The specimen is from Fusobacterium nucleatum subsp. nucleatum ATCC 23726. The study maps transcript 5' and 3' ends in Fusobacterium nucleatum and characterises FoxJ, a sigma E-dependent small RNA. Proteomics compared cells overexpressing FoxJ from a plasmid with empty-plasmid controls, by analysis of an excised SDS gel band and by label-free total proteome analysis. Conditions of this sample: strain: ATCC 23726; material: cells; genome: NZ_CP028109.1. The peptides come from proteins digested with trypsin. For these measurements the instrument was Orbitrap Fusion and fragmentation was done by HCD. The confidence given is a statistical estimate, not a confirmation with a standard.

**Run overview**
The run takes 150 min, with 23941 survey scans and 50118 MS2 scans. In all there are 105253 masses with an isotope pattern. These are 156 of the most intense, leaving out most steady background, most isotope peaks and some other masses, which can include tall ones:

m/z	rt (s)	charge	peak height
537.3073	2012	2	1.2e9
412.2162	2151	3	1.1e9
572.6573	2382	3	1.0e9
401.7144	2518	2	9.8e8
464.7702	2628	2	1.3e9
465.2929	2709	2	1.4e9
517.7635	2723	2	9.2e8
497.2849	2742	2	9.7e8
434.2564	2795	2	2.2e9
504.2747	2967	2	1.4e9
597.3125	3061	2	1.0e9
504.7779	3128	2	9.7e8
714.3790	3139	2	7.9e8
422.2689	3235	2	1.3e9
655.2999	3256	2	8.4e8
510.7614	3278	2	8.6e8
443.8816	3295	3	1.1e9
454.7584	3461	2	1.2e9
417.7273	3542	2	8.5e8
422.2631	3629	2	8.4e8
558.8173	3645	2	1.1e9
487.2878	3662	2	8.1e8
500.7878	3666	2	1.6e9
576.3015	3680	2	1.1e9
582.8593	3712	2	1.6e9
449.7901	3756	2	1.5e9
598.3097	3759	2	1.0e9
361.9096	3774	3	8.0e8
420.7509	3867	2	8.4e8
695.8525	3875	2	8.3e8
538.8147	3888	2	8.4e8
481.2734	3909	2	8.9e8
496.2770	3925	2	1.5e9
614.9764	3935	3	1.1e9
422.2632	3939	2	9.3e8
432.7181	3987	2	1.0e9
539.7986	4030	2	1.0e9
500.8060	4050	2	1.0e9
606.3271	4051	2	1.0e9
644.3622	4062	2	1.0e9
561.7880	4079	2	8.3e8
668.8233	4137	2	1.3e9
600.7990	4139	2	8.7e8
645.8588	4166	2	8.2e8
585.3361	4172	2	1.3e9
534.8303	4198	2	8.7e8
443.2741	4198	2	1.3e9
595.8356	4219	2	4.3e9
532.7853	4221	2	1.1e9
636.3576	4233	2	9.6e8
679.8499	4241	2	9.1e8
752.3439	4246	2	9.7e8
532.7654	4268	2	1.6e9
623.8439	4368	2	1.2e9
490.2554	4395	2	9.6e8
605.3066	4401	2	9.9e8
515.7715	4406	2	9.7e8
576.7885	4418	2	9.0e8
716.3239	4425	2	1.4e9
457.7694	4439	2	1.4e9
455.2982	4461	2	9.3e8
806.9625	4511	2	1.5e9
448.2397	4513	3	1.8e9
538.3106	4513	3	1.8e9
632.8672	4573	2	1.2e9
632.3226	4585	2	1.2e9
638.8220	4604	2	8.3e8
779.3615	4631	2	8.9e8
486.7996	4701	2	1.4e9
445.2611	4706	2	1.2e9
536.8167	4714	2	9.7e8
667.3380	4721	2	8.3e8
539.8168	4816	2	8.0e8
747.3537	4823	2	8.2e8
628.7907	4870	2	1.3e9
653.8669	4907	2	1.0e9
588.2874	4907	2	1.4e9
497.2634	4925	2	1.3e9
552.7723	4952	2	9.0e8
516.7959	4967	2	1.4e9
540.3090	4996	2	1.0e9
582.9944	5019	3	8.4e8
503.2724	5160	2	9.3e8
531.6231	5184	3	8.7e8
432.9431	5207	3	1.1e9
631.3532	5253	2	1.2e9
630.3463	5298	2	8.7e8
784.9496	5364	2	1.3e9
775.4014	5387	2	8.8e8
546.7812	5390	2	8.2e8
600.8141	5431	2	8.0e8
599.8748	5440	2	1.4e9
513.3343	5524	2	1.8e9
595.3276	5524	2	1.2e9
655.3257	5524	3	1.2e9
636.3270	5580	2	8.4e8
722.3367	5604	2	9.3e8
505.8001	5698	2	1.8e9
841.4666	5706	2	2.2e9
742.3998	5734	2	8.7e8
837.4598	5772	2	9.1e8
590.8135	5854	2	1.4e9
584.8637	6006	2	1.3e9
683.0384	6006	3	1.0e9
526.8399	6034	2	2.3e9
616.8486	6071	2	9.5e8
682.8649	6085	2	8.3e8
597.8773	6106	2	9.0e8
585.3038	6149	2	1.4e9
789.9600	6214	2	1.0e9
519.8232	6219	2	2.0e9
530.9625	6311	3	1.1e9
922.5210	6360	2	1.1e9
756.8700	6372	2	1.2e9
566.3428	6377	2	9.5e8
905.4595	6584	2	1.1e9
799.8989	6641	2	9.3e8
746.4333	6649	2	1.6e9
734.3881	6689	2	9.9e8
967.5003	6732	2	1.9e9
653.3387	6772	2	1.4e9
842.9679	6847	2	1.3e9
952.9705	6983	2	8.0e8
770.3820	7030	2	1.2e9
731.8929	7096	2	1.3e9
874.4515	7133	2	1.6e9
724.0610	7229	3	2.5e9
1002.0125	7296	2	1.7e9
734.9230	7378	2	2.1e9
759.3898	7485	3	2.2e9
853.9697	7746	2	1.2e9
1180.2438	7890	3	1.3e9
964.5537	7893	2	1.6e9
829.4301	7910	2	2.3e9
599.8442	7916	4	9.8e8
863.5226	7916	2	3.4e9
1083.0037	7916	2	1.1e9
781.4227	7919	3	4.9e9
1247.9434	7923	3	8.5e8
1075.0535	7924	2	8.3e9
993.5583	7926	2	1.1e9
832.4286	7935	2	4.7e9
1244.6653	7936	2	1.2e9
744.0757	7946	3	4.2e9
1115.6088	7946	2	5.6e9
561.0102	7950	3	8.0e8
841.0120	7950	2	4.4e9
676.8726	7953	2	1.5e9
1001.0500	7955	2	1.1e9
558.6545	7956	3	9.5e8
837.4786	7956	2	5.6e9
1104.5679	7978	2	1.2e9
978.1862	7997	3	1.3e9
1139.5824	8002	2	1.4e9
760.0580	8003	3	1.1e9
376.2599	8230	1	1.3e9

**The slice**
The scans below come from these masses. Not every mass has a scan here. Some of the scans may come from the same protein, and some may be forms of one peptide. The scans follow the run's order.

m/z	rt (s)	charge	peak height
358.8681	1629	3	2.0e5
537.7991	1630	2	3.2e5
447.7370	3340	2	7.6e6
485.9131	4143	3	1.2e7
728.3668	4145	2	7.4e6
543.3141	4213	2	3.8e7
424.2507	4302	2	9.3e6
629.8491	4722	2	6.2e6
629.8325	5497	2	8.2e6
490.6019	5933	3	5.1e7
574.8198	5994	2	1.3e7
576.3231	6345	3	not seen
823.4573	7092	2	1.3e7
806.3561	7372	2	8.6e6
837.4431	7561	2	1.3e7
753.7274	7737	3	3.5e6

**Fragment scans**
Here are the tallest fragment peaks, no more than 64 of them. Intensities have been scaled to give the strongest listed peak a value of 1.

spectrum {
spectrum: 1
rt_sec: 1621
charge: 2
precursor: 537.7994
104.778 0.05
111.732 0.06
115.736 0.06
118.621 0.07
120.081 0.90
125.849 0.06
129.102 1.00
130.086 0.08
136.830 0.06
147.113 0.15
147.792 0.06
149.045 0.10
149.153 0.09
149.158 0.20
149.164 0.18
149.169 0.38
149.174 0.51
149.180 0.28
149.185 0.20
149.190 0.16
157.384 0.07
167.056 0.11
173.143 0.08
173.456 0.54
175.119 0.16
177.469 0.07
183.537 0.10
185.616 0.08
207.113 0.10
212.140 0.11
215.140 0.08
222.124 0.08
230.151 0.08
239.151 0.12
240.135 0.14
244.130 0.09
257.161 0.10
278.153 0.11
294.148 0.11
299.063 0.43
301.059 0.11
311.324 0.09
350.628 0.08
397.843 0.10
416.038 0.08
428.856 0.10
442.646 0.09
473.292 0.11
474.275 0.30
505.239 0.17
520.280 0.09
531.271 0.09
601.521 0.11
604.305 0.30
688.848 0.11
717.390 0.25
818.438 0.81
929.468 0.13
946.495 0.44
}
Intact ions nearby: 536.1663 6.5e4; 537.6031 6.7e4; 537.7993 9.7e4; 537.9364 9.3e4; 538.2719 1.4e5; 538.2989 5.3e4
What each peak is:
mz,ion
175.119,y1
239.151,b2-H2O
240.135,b2-NH3
257.161,b2
505.239,y4
604.305,y5
717.390,y6
818.438,y7
929.468,y8-NH3
946.495,y8
Matches: {"KQTLVNSER": 0.99}
Protein: DNA mismatch repair protein MutS (mutS, Q8RFK2)

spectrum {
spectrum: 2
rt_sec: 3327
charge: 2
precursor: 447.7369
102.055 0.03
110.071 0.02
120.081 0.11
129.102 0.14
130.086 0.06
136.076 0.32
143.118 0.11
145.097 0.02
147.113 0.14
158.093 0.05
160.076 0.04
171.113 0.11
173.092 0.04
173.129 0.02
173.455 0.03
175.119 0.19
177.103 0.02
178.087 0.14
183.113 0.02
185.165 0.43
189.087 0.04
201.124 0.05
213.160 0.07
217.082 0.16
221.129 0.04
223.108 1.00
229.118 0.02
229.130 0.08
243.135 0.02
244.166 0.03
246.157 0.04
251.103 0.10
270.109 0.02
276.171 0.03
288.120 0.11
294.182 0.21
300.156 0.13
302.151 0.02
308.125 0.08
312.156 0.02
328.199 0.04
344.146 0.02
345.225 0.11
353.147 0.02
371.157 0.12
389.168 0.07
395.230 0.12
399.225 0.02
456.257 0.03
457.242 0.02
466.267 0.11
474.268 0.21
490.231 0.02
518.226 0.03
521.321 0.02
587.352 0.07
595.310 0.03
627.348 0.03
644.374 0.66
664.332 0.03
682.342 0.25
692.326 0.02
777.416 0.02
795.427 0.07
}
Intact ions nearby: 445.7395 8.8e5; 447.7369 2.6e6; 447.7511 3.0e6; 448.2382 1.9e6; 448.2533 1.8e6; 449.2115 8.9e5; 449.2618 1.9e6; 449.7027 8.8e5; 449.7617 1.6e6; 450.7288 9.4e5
What each peak is:
mz,ion
102.055,Imm-E
136.076,Imm-Y
143.118,GI-CO internal
158.093,y1-NH3
171.113,GI internal
175.119,y1
201.124,EV-CO internal
223.108,a2
229.118,EV internal
229.130,y2-NH3
243.135,IE internal
246.157,y2
251.103,b2
294.182,y5++
300.156,GIE internal
308.125,b3
328.199,y3-NH3
345.225,y3
399.225,GIEV internal
456.257,y4-H2O
457.242,y4-NH3
474.268,y4
587.352,y5
627.348,y6-NH3
644.374,y6
Matches: {"SYGIEVAR": 0.99}
Protein: DNA mismatch repair protein MutS (mutS, Q8RFK2)
Likely co-fragmented peptide: VLSEATFK/2 at m/z 447.75, with y1 147.113, b2 213.160, y3 395.230, y4 466.267, y5 595.310, y6 682.342, y7 795.427

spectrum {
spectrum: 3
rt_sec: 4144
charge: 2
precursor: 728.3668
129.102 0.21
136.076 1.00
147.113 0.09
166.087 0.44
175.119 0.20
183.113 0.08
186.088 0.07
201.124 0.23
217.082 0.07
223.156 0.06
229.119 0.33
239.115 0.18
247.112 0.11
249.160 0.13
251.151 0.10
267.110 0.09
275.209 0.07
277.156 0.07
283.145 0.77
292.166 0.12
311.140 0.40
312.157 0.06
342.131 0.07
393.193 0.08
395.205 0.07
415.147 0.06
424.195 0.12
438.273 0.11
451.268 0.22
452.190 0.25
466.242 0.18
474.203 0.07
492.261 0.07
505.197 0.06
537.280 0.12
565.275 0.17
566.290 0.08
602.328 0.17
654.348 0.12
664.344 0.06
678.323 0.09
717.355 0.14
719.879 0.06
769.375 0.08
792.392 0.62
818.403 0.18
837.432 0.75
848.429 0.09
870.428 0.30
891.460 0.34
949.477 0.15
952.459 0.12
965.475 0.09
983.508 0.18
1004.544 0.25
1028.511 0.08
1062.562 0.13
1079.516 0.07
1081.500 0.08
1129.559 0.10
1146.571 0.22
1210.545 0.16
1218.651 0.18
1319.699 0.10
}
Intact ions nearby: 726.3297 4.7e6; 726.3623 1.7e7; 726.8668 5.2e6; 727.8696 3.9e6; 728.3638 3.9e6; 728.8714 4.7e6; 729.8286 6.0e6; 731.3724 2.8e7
What each peak is:
mz,ion
136.076,Imm-Y
175.119,y1
186.088,b2
342.131,PED internal
424.195,a4
451.268,y3
452.190,b4
505.197,PEDY internal
537.280,a5
565.275,b5
566.290,y4
664.344,b6
792.392,y6
891.460,y7
1004.544,y8
Matches: {"ANEHLVPEDYIR": 0.99}
Protein: DNA mismatch repair protein MutS (mutS, Q8RFK2)
Likely co-fragmented peptide: YFYLTDSEYKK/2 at m/z 728.85, with y1 147.113, y2 275.209, b2 311.140, y3 438.273, b3 474.203, y5 654.348, y6 769.375, y7 870.428, y8 983.508, y9 1146.571

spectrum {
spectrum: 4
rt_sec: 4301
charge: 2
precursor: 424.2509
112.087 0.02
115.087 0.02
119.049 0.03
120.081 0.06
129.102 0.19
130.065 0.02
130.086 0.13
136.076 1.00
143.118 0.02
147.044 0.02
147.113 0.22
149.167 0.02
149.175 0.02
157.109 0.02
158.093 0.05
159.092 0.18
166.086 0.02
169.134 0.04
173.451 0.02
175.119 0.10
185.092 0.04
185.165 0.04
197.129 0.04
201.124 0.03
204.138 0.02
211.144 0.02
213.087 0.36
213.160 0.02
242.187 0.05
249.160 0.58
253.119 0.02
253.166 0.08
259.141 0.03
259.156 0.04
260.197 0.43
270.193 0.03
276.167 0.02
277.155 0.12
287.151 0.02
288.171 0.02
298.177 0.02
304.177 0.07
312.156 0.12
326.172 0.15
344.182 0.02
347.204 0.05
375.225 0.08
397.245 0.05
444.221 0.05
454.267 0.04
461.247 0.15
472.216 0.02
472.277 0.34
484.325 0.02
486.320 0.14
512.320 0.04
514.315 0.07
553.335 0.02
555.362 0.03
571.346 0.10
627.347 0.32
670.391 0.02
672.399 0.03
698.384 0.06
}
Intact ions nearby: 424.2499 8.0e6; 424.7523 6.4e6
What each peak is:
mz,ion
129.102,y1-H2O
130.086,y1-NH3
136.076,Imm-Y
147.113,y1
169.134,VP-CO internal
185.092,PD-CO internal
185.165,IV-CO internal
197.129,VP internal
213.087,PD internal
213.160,IV internal
242.187,y2-H2O
249.160,a2
260.197,y2
277.155,b2
312.156,VPD internal
326.172,PDL internal
375.225,y3
454.267,y4-H2O
472.277,y4
553.335,y5-H2O
571.346,y5
Matches: {"YIVPDLK": 0.99}
Protein: DNA mismatch repair protein MutS (mutS, Q8RFK2)

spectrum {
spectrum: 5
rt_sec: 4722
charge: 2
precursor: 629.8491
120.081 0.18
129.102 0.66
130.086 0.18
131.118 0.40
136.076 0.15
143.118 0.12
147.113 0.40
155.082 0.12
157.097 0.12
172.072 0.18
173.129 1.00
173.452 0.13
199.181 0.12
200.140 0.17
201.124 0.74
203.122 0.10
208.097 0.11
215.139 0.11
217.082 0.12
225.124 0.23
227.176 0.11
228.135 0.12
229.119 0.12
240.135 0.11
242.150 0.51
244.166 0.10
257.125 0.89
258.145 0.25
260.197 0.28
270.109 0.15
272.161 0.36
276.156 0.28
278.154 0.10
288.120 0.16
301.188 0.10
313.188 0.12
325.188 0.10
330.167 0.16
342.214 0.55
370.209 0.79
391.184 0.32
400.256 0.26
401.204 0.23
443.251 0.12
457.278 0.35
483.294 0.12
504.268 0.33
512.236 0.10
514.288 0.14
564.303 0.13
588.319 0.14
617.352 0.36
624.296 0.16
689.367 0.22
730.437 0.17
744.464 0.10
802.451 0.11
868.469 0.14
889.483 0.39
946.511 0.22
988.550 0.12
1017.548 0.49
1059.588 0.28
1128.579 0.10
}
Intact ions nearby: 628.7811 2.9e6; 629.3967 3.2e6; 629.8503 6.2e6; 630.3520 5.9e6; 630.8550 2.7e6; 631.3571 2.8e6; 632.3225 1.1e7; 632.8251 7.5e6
What each peak is:
mz,ion
129.102,y1-H2O
130.086,y1-NH3
147.113,y1
225.124,b2-NH3
242.150,b2
258.145,y2-H2O
270.109,ASE-H2O internal
276.156,y2
288.120,ASE internal
313.188,b3
330.167,SEI internal
391.184,y3
401.204,ASEI internal
443.251,SEIL internal
504.268,y4
512.236,b5-NH3
564.303,y10-H2O++
617.352,y5
730.437,y6
946.511,y8
1017.548,y9
1128.579,y10-NH3
Matches: {"IQASEILLDEK": 0.99}
Protein: DNA mismatch repair protein MutS (mutS, Q8RFK2)
Likely co-fragmented peptide: TVAVSLTMGPGVK/2 at m/z 630.35, with b2 201.124, b3 272.161, y4 400.256, y5 457.278, y6 588.319, y7 689.367, y8 802.451, y9 889.483, y10 988.550, y11 1059.588

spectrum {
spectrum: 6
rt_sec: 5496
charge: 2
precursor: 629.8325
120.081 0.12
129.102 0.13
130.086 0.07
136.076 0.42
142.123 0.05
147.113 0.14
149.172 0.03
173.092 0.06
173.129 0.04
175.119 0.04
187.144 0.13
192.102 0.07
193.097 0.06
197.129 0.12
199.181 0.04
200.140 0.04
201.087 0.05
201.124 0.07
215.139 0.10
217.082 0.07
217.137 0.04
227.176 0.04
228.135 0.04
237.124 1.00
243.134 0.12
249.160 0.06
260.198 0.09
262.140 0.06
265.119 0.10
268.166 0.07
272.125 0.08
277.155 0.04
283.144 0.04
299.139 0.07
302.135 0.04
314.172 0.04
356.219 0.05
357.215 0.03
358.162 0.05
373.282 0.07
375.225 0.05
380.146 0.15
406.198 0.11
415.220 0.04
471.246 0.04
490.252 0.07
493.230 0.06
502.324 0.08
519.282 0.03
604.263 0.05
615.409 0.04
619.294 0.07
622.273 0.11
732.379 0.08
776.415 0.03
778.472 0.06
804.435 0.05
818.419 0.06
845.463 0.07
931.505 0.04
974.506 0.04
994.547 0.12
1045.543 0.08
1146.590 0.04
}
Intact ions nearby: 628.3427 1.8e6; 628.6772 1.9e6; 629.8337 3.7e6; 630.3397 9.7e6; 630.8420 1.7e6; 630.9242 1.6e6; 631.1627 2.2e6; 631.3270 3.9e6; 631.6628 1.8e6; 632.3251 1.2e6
What each peak is:
mz,ion
129.102,y1-H2O
130.086,y1-NH3
136.076,Imm-Y
147.113,y1
237.124,a2
260.198,y2
265.119,b2
356.219,IEI internal
373.282,y3
380.146,YSE internal
406.198,EYI internal
493.230,SEYI internal
502.324,y4
519.282,YIEI internal
615.409,y5
778.472,y6
994.547,y8
Matches: {"TYSEYIEILK": 0.99}
Protein: DNA mismatch repair protein MutS (mutS, Q8RFK2)

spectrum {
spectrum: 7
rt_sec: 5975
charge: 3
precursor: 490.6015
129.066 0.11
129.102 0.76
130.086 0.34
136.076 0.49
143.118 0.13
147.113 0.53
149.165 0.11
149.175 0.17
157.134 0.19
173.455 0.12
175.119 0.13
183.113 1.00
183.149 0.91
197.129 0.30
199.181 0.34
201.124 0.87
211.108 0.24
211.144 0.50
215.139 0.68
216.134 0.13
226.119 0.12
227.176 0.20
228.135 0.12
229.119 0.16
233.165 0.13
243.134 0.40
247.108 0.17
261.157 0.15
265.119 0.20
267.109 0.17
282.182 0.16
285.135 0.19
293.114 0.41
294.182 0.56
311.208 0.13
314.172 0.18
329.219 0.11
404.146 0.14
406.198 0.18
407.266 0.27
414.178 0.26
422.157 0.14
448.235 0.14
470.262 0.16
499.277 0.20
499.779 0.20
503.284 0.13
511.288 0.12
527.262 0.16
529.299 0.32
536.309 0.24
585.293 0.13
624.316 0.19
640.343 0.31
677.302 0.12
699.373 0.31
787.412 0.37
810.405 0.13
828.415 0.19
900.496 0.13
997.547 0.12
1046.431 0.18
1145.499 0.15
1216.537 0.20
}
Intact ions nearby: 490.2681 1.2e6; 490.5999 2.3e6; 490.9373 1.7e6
What each peak is:
mz,ion
129.102,y1-H2O
130.086,y1-NH3
136.076,Imm-Y
147.113,y1
216.134,b2
294.182,y2
311.208,b3-H2O
314.172,IEA internal
329.219,b3
404.146,EYE-H2O internal
406.198,y6-NH3++
407.266,y3
422.157,EYE internal
511.288,b5-H2O
529.299,b5
536.309,y4
699.373,y5
810.405,y6-H2O
828.415,y6
Matches: {"SKIEALEYELFK": 0.99}
Protein: DNA mismatch repair protein MutS (mutS, Q8RFK2)

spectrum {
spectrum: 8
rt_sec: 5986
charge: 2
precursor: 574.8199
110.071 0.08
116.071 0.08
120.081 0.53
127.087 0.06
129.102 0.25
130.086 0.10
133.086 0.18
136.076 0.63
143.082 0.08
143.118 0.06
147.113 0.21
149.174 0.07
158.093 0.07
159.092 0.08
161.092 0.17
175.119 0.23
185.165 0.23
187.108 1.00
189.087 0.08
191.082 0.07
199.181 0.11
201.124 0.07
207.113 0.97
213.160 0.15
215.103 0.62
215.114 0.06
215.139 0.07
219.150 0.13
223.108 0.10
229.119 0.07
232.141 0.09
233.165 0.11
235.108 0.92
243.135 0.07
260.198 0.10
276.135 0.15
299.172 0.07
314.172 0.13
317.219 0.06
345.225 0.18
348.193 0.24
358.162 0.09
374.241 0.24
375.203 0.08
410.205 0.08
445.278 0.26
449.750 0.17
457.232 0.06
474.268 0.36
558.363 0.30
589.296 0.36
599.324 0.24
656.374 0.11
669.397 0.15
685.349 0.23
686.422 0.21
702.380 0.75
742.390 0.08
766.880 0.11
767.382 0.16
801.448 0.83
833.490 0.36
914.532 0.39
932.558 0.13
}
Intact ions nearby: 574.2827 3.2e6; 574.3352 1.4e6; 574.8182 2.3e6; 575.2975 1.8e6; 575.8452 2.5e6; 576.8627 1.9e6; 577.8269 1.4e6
What each peak is:
mz,ion
120.081,Imm-F
158.093,y1-NH3
175.119,y1
185.165,IV-CO internal
201.124,LD-CO internal
207.113,a2
213.160,IV internal
215.114,y2-NH3
215.139,EI-CO internal
229.119,LD internal
232.141,y2
235.108,b2
243.135,EI internal
345.225,y3
348.193,b3
358.162,LDE internal
457.232,VLDE internal
474.268,y4
589.296,y5
685.349,y6-NH3
702.380,y6
801.448,y7
914.532,y8
Matches: {"SFIVLDEIGR": 0.99}
Protein: DNA mismatch repair protein MutS (mutS, Q8RFK2)

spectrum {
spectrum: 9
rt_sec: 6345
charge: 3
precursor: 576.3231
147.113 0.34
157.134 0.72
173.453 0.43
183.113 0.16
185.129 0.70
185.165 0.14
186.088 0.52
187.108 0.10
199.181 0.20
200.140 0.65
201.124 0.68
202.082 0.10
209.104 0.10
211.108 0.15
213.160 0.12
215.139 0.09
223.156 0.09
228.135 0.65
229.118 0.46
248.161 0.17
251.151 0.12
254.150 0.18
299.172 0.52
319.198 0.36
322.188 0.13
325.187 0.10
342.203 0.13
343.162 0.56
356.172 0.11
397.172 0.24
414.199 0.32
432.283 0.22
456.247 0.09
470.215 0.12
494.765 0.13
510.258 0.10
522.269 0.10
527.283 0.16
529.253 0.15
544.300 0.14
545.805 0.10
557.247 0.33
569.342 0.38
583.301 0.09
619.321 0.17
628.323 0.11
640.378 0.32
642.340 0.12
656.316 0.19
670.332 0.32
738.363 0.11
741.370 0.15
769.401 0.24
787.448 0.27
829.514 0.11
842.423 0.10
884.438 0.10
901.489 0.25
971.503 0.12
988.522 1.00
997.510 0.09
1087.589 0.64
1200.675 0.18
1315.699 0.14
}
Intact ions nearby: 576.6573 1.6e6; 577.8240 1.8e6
What each peak is:
mz,ion
147.113,y1
157.134,a2
185.129,b2
185.165,IV-CO internal
186.088,AN internal
187.108,VS internal
200.140,NL-CO internal
201.124,LD-CO internal
202.082,SN internal
209.104,AH internal
213.160,IV internal
223.156,HI-CO internal
228.135,NL internal
229.118,LD internal
248.161,y2
251.151,HI internal
299.172,b3
319.198,y3
322.188,AHI internal
342.203,LDI internal
343.162,NLD internal
356.172,FAH internal
414.199,ANLD internal
432.283,y4
456.247,NLDI internal
470.215,NFAH internal
494.765,y9++
510.258,b5-NH3
527.283,b5
544.300,y10++
569.342,y5
787.448,y7
901.489,y8
971.503,y9-NH3
988.522,y9
1087.589,b10
1200.675,y11
1315.699,y12
Matches: {"IANLDIVSNFAHIATK": 0.99}
Protein: DNA mismatch repair protein MutS (mutS, Q8RFK2)

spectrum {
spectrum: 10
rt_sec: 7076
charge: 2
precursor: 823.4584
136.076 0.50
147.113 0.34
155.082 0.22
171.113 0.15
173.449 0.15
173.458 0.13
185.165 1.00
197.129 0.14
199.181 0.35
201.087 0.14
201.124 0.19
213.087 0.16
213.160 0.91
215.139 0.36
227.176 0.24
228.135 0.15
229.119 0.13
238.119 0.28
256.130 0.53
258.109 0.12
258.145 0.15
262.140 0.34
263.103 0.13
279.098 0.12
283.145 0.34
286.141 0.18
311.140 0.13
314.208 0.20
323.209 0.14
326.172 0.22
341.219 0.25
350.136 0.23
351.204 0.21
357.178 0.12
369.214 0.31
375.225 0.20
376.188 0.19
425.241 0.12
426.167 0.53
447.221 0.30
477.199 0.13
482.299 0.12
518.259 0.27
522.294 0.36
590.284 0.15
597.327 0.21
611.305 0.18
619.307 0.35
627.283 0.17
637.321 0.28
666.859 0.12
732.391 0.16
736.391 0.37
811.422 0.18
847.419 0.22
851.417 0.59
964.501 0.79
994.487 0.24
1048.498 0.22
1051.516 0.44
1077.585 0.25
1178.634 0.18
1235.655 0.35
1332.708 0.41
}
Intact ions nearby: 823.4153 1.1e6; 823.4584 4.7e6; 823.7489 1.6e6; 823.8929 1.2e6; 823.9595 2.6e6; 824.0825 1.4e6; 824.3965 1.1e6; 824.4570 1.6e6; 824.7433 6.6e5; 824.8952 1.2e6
What each peak is:
mz,ion
147.113,y1
155.082,PG internal
185.165,a2
197.129,IT-H2O internal
199.181,II-CO internal
201.124,ID-CO internal
213.160,b2
215.139,IT internal
227.176,II internal
229.119,ID internal
238.119,TPG-H2O internal
256.130,TPG internal
262.140,y2
263.103,DF internal
314.208,b3
357.178,TPGT internal
369.214,ITPG internal
375.225,y3
376.188,DFL internal
477.199,DVDF internal
482.299,PGTII internal
522.294,y4
597.327,PGTIID internal
619.307,y5-H2O
637.321,y5
666.859,y12++
736.391,y6
851.417,y7
964.501,y8
1077.585,y9
1178.634,y10
1235.655,y11
1332.708,y12
Matches: {"VITPGTIIDVDFLDK": 0.99}
Protein: DNA mismatch repair protein MutS (mutS, Q8RFK2)
Likely co-fragmented peptide: IAKEEGYEQIAELFDITAGNEK/3 at m/z 823.41, with y4 447.221, y5 518.259, y7 732.391, y8 847.419, y9 994.487, b9 1048.498

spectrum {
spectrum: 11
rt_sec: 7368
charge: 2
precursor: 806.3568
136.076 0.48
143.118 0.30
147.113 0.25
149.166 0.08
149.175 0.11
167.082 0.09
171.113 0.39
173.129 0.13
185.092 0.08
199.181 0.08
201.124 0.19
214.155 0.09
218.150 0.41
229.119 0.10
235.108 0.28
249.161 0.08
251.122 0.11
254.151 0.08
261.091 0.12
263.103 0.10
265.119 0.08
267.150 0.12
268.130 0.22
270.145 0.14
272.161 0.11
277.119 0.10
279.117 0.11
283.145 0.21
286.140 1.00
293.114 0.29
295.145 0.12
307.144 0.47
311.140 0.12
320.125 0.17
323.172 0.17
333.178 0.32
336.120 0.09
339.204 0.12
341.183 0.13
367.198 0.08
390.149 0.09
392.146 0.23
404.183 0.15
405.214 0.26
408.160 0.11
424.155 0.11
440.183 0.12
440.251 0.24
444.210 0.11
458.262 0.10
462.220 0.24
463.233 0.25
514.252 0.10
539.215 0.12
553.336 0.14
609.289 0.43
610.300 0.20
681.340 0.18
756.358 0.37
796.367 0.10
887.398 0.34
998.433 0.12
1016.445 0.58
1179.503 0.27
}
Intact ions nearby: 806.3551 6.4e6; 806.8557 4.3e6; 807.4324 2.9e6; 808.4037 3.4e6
What each peak is:
mz,ion
136.076,Imm-Y
143.118,a2
147.113,y1
171.113,b2
201.124,y2-NH3
218.150,y2
235.108,DF-CO internal
251.122,MF-CO internal
261.091,EM internal
263.103,DF internal
265.119,YE-CO internal
267.150,FF-CO internal
268.130,b3-H2O
277.119,FE internal
279.117,MF internal
283.145,FY-CO internal
286.140,b3
293.114,YE internal
295.145,FF internal
311.140,FY internal
320.125,GDF internal
333.178,y3
390.149,EMF-H2O internal
392.146,FED internal
408.160,EMF internal
424.155,YEM internal
440.183,FYE internal
444.210,y4-H2O
462.220,y4
539.215,FFED internal
609.289,y5
756.358,y6
887.398,y7
998.433,y8-H2O
1016.445,y8
1179.503,y9
Matches: {"LGDFYEMFFEDAK": 0.99}
Protein: DNA mismatch repair protein MutS (mutS, Q8RFK2)

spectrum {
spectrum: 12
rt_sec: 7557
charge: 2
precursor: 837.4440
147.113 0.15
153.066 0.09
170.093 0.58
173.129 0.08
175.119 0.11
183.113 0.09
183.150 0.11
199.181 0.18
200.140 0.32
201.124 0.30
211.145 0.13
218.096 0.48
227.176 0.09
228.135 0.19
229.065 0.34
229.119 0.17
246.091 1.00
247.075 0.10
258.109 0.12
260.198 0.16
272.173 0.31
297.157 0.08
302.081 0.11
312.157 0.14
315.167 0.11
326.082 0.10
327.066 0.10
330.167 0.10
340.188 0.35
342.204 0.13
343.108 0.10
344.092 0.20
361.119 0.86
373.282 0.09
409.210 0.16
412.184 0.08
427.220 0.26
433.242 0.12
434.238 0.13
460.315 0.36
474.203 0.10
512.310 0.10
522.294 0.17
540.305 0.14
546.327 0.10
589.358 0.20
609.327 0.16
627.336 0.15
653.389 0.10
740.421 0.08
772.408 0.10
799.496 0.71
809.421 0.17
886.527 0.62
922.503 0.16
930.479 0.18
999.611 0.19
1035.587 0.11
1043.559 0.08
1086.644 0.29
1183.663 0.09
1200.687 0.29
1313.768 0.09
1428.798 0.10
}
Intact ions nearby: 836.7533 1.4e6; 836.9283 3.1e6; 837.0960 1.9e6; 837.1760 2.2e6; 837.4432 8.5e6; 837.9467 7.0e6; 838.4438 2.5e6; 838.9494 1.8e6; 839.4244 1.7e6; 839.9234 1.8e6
What each peak is:
mz,ion
147.113,y1
173.129,SL-CO internal
183.113,SL-H2O internal
183.150,PL-CO internal
199.181,LL-CO internal
200.140,LN-CO internal
201.124,SL internal
211.145,PL internal
218.096,a2
227.176,LL internal
228.135,LN internal
229.065,b2-NH3
229.119,DL internal
246.091,b2
247.075,MD internal
260.198,y2
297.157,LNS-H2O internal
312.157,LES-H2O internal
315.167,LNS internal
330.167,LES internal
340.188,PLE internal
343.108,b3-H2O
344.092,b3-NH3
361.119,b3
373.282,y3
427.220,SPLE internal
460.315,y4
474.203,b4
540.305,PLESL internal
589.358,y5
653.389,PLESLL internal
799.496,y7
886.527,y8
999.611,y9
1086.644,y10
1183.663,y11-NH3
1200.687,y11
1313.768,y12
1428.798,y13
Matches: {"NMDLNSLSPLESLLK": 0.50, "NMDLNSISPLESLLK": 0.50}
Leucine and isoleucine cannot be told apart here.
Protein: DNA mismatch repair protein MutS (mutS, Q8RFK2)
Likely co-fragmented peptide: YSC[+57.0215]DLLIFLDSATR/2 at m/z 837.41, with y1 175.119, y4 434.238, y7 809.421, y8 922.503, y9 1035.587

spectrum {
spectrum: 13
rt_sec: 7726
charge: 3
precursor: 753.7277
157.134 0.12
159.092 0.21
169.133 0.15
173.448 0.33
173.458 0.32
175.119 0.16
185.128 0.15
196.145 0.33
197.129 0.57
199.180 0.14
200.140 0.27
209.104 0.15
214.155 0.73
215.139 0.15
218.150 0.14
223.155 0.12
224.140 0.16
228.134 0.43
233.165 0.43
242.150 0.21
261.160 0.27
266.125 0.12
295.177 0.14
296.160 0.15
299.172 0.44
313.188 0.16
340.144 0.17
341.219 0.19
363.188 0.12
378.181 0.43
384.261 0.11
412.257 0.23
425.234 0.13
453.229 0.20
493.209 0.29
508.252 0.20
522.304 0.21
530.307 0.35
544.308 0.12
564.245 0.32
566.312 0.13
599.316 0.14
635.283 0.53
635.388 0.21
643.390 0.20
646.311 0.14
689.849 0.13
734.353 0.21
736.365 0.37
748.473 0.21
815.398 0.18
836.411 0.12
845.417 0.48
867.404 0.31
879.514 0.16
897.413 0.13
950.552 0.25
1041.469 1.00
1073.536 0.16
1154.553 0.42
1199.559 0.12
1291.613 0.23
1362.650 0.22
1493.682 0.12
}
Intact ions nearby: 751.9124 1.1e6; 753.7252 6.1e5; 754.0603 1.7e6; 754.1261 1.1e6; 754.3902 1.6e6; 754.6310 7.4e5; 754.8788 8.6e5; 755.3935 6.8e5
What each peak is:
mz,ion
157.134,IA-CO internal
185.128,IA internal
200.140,y2-H2O
209.104,AH internal
214.155,a2
218.150,y2
224.140,b2-H2O
228.134,LN internal
242.150,b2
295.177,b3-H2O
296.160,b3-NH3
299.172,ALN internal
313.188,b3
340.144,MAH internal
341.219,LNI internal
378.181,y3
412.257,IALN internal
453.229,IMAH internal
493.209,y4
522.304,b5-H2O
544.308,b10-H2O++
564.245,y5
635.283,y6
635.388,b6-H2O
646.311,y12++
734.353,y7
748.473,b7-H2O
879.514,b8-H2O
897.413,y8
950.552,b9-H2O
1041.469,y10
1154.553,y11
1291.613,y12
1362.650,y13
1493.682,y14
Matches: {"QIALNIIMAHIGSYVAADC[+57.0215]AK": 0.99}
Protein: a variant or close relative of DNA mismatch repair protein MutS (mutS, Q8RFK2)

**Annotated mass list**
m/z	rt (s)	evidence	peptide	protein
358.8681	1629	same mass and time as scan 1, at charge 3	KQTLVNSER	mutS
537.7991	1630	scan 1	KQTLVNSER	mutS
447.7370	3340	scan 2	SYGIEVAR	mutS
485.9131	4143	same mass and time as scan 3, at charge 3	ANEHLVPEDYIR	mutS
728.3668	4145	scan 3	ANEHLVPEDYIR	mutS
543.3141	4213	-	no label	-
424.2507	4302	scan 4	YIVPDLK	mutS
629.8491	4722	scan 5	IQASEILLDEK	mutS
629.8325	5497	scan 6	TYSEYIEILK	mutS
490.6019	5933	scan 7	SKIEALEYELFK	mutS
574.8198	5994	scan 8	SFIVLDEIGR	mutS
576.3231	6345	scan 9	IANLDIVSNFAHIATK	mutS
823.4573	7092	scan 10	VITPGTIIDVDFLDK	mutS
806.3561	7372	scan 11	LGDFYEMFFEDAK	mutS
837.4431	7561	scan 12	NMDLNSLSPLESLLK (I or L uncertain)	mutS
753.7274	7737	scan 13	QIALNIIMAHIGSYVAADC[+57.0215]AK	a variant or close relative of mutS

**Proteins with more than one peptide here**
- Scans 1, 2, 3, 4, 5, 6, 7, 8, 9, 10, 11, 12 and 13: 13 peptides of DNA mismatch repair protein MutS (mutS, Q8RFK2) or of its close relatives.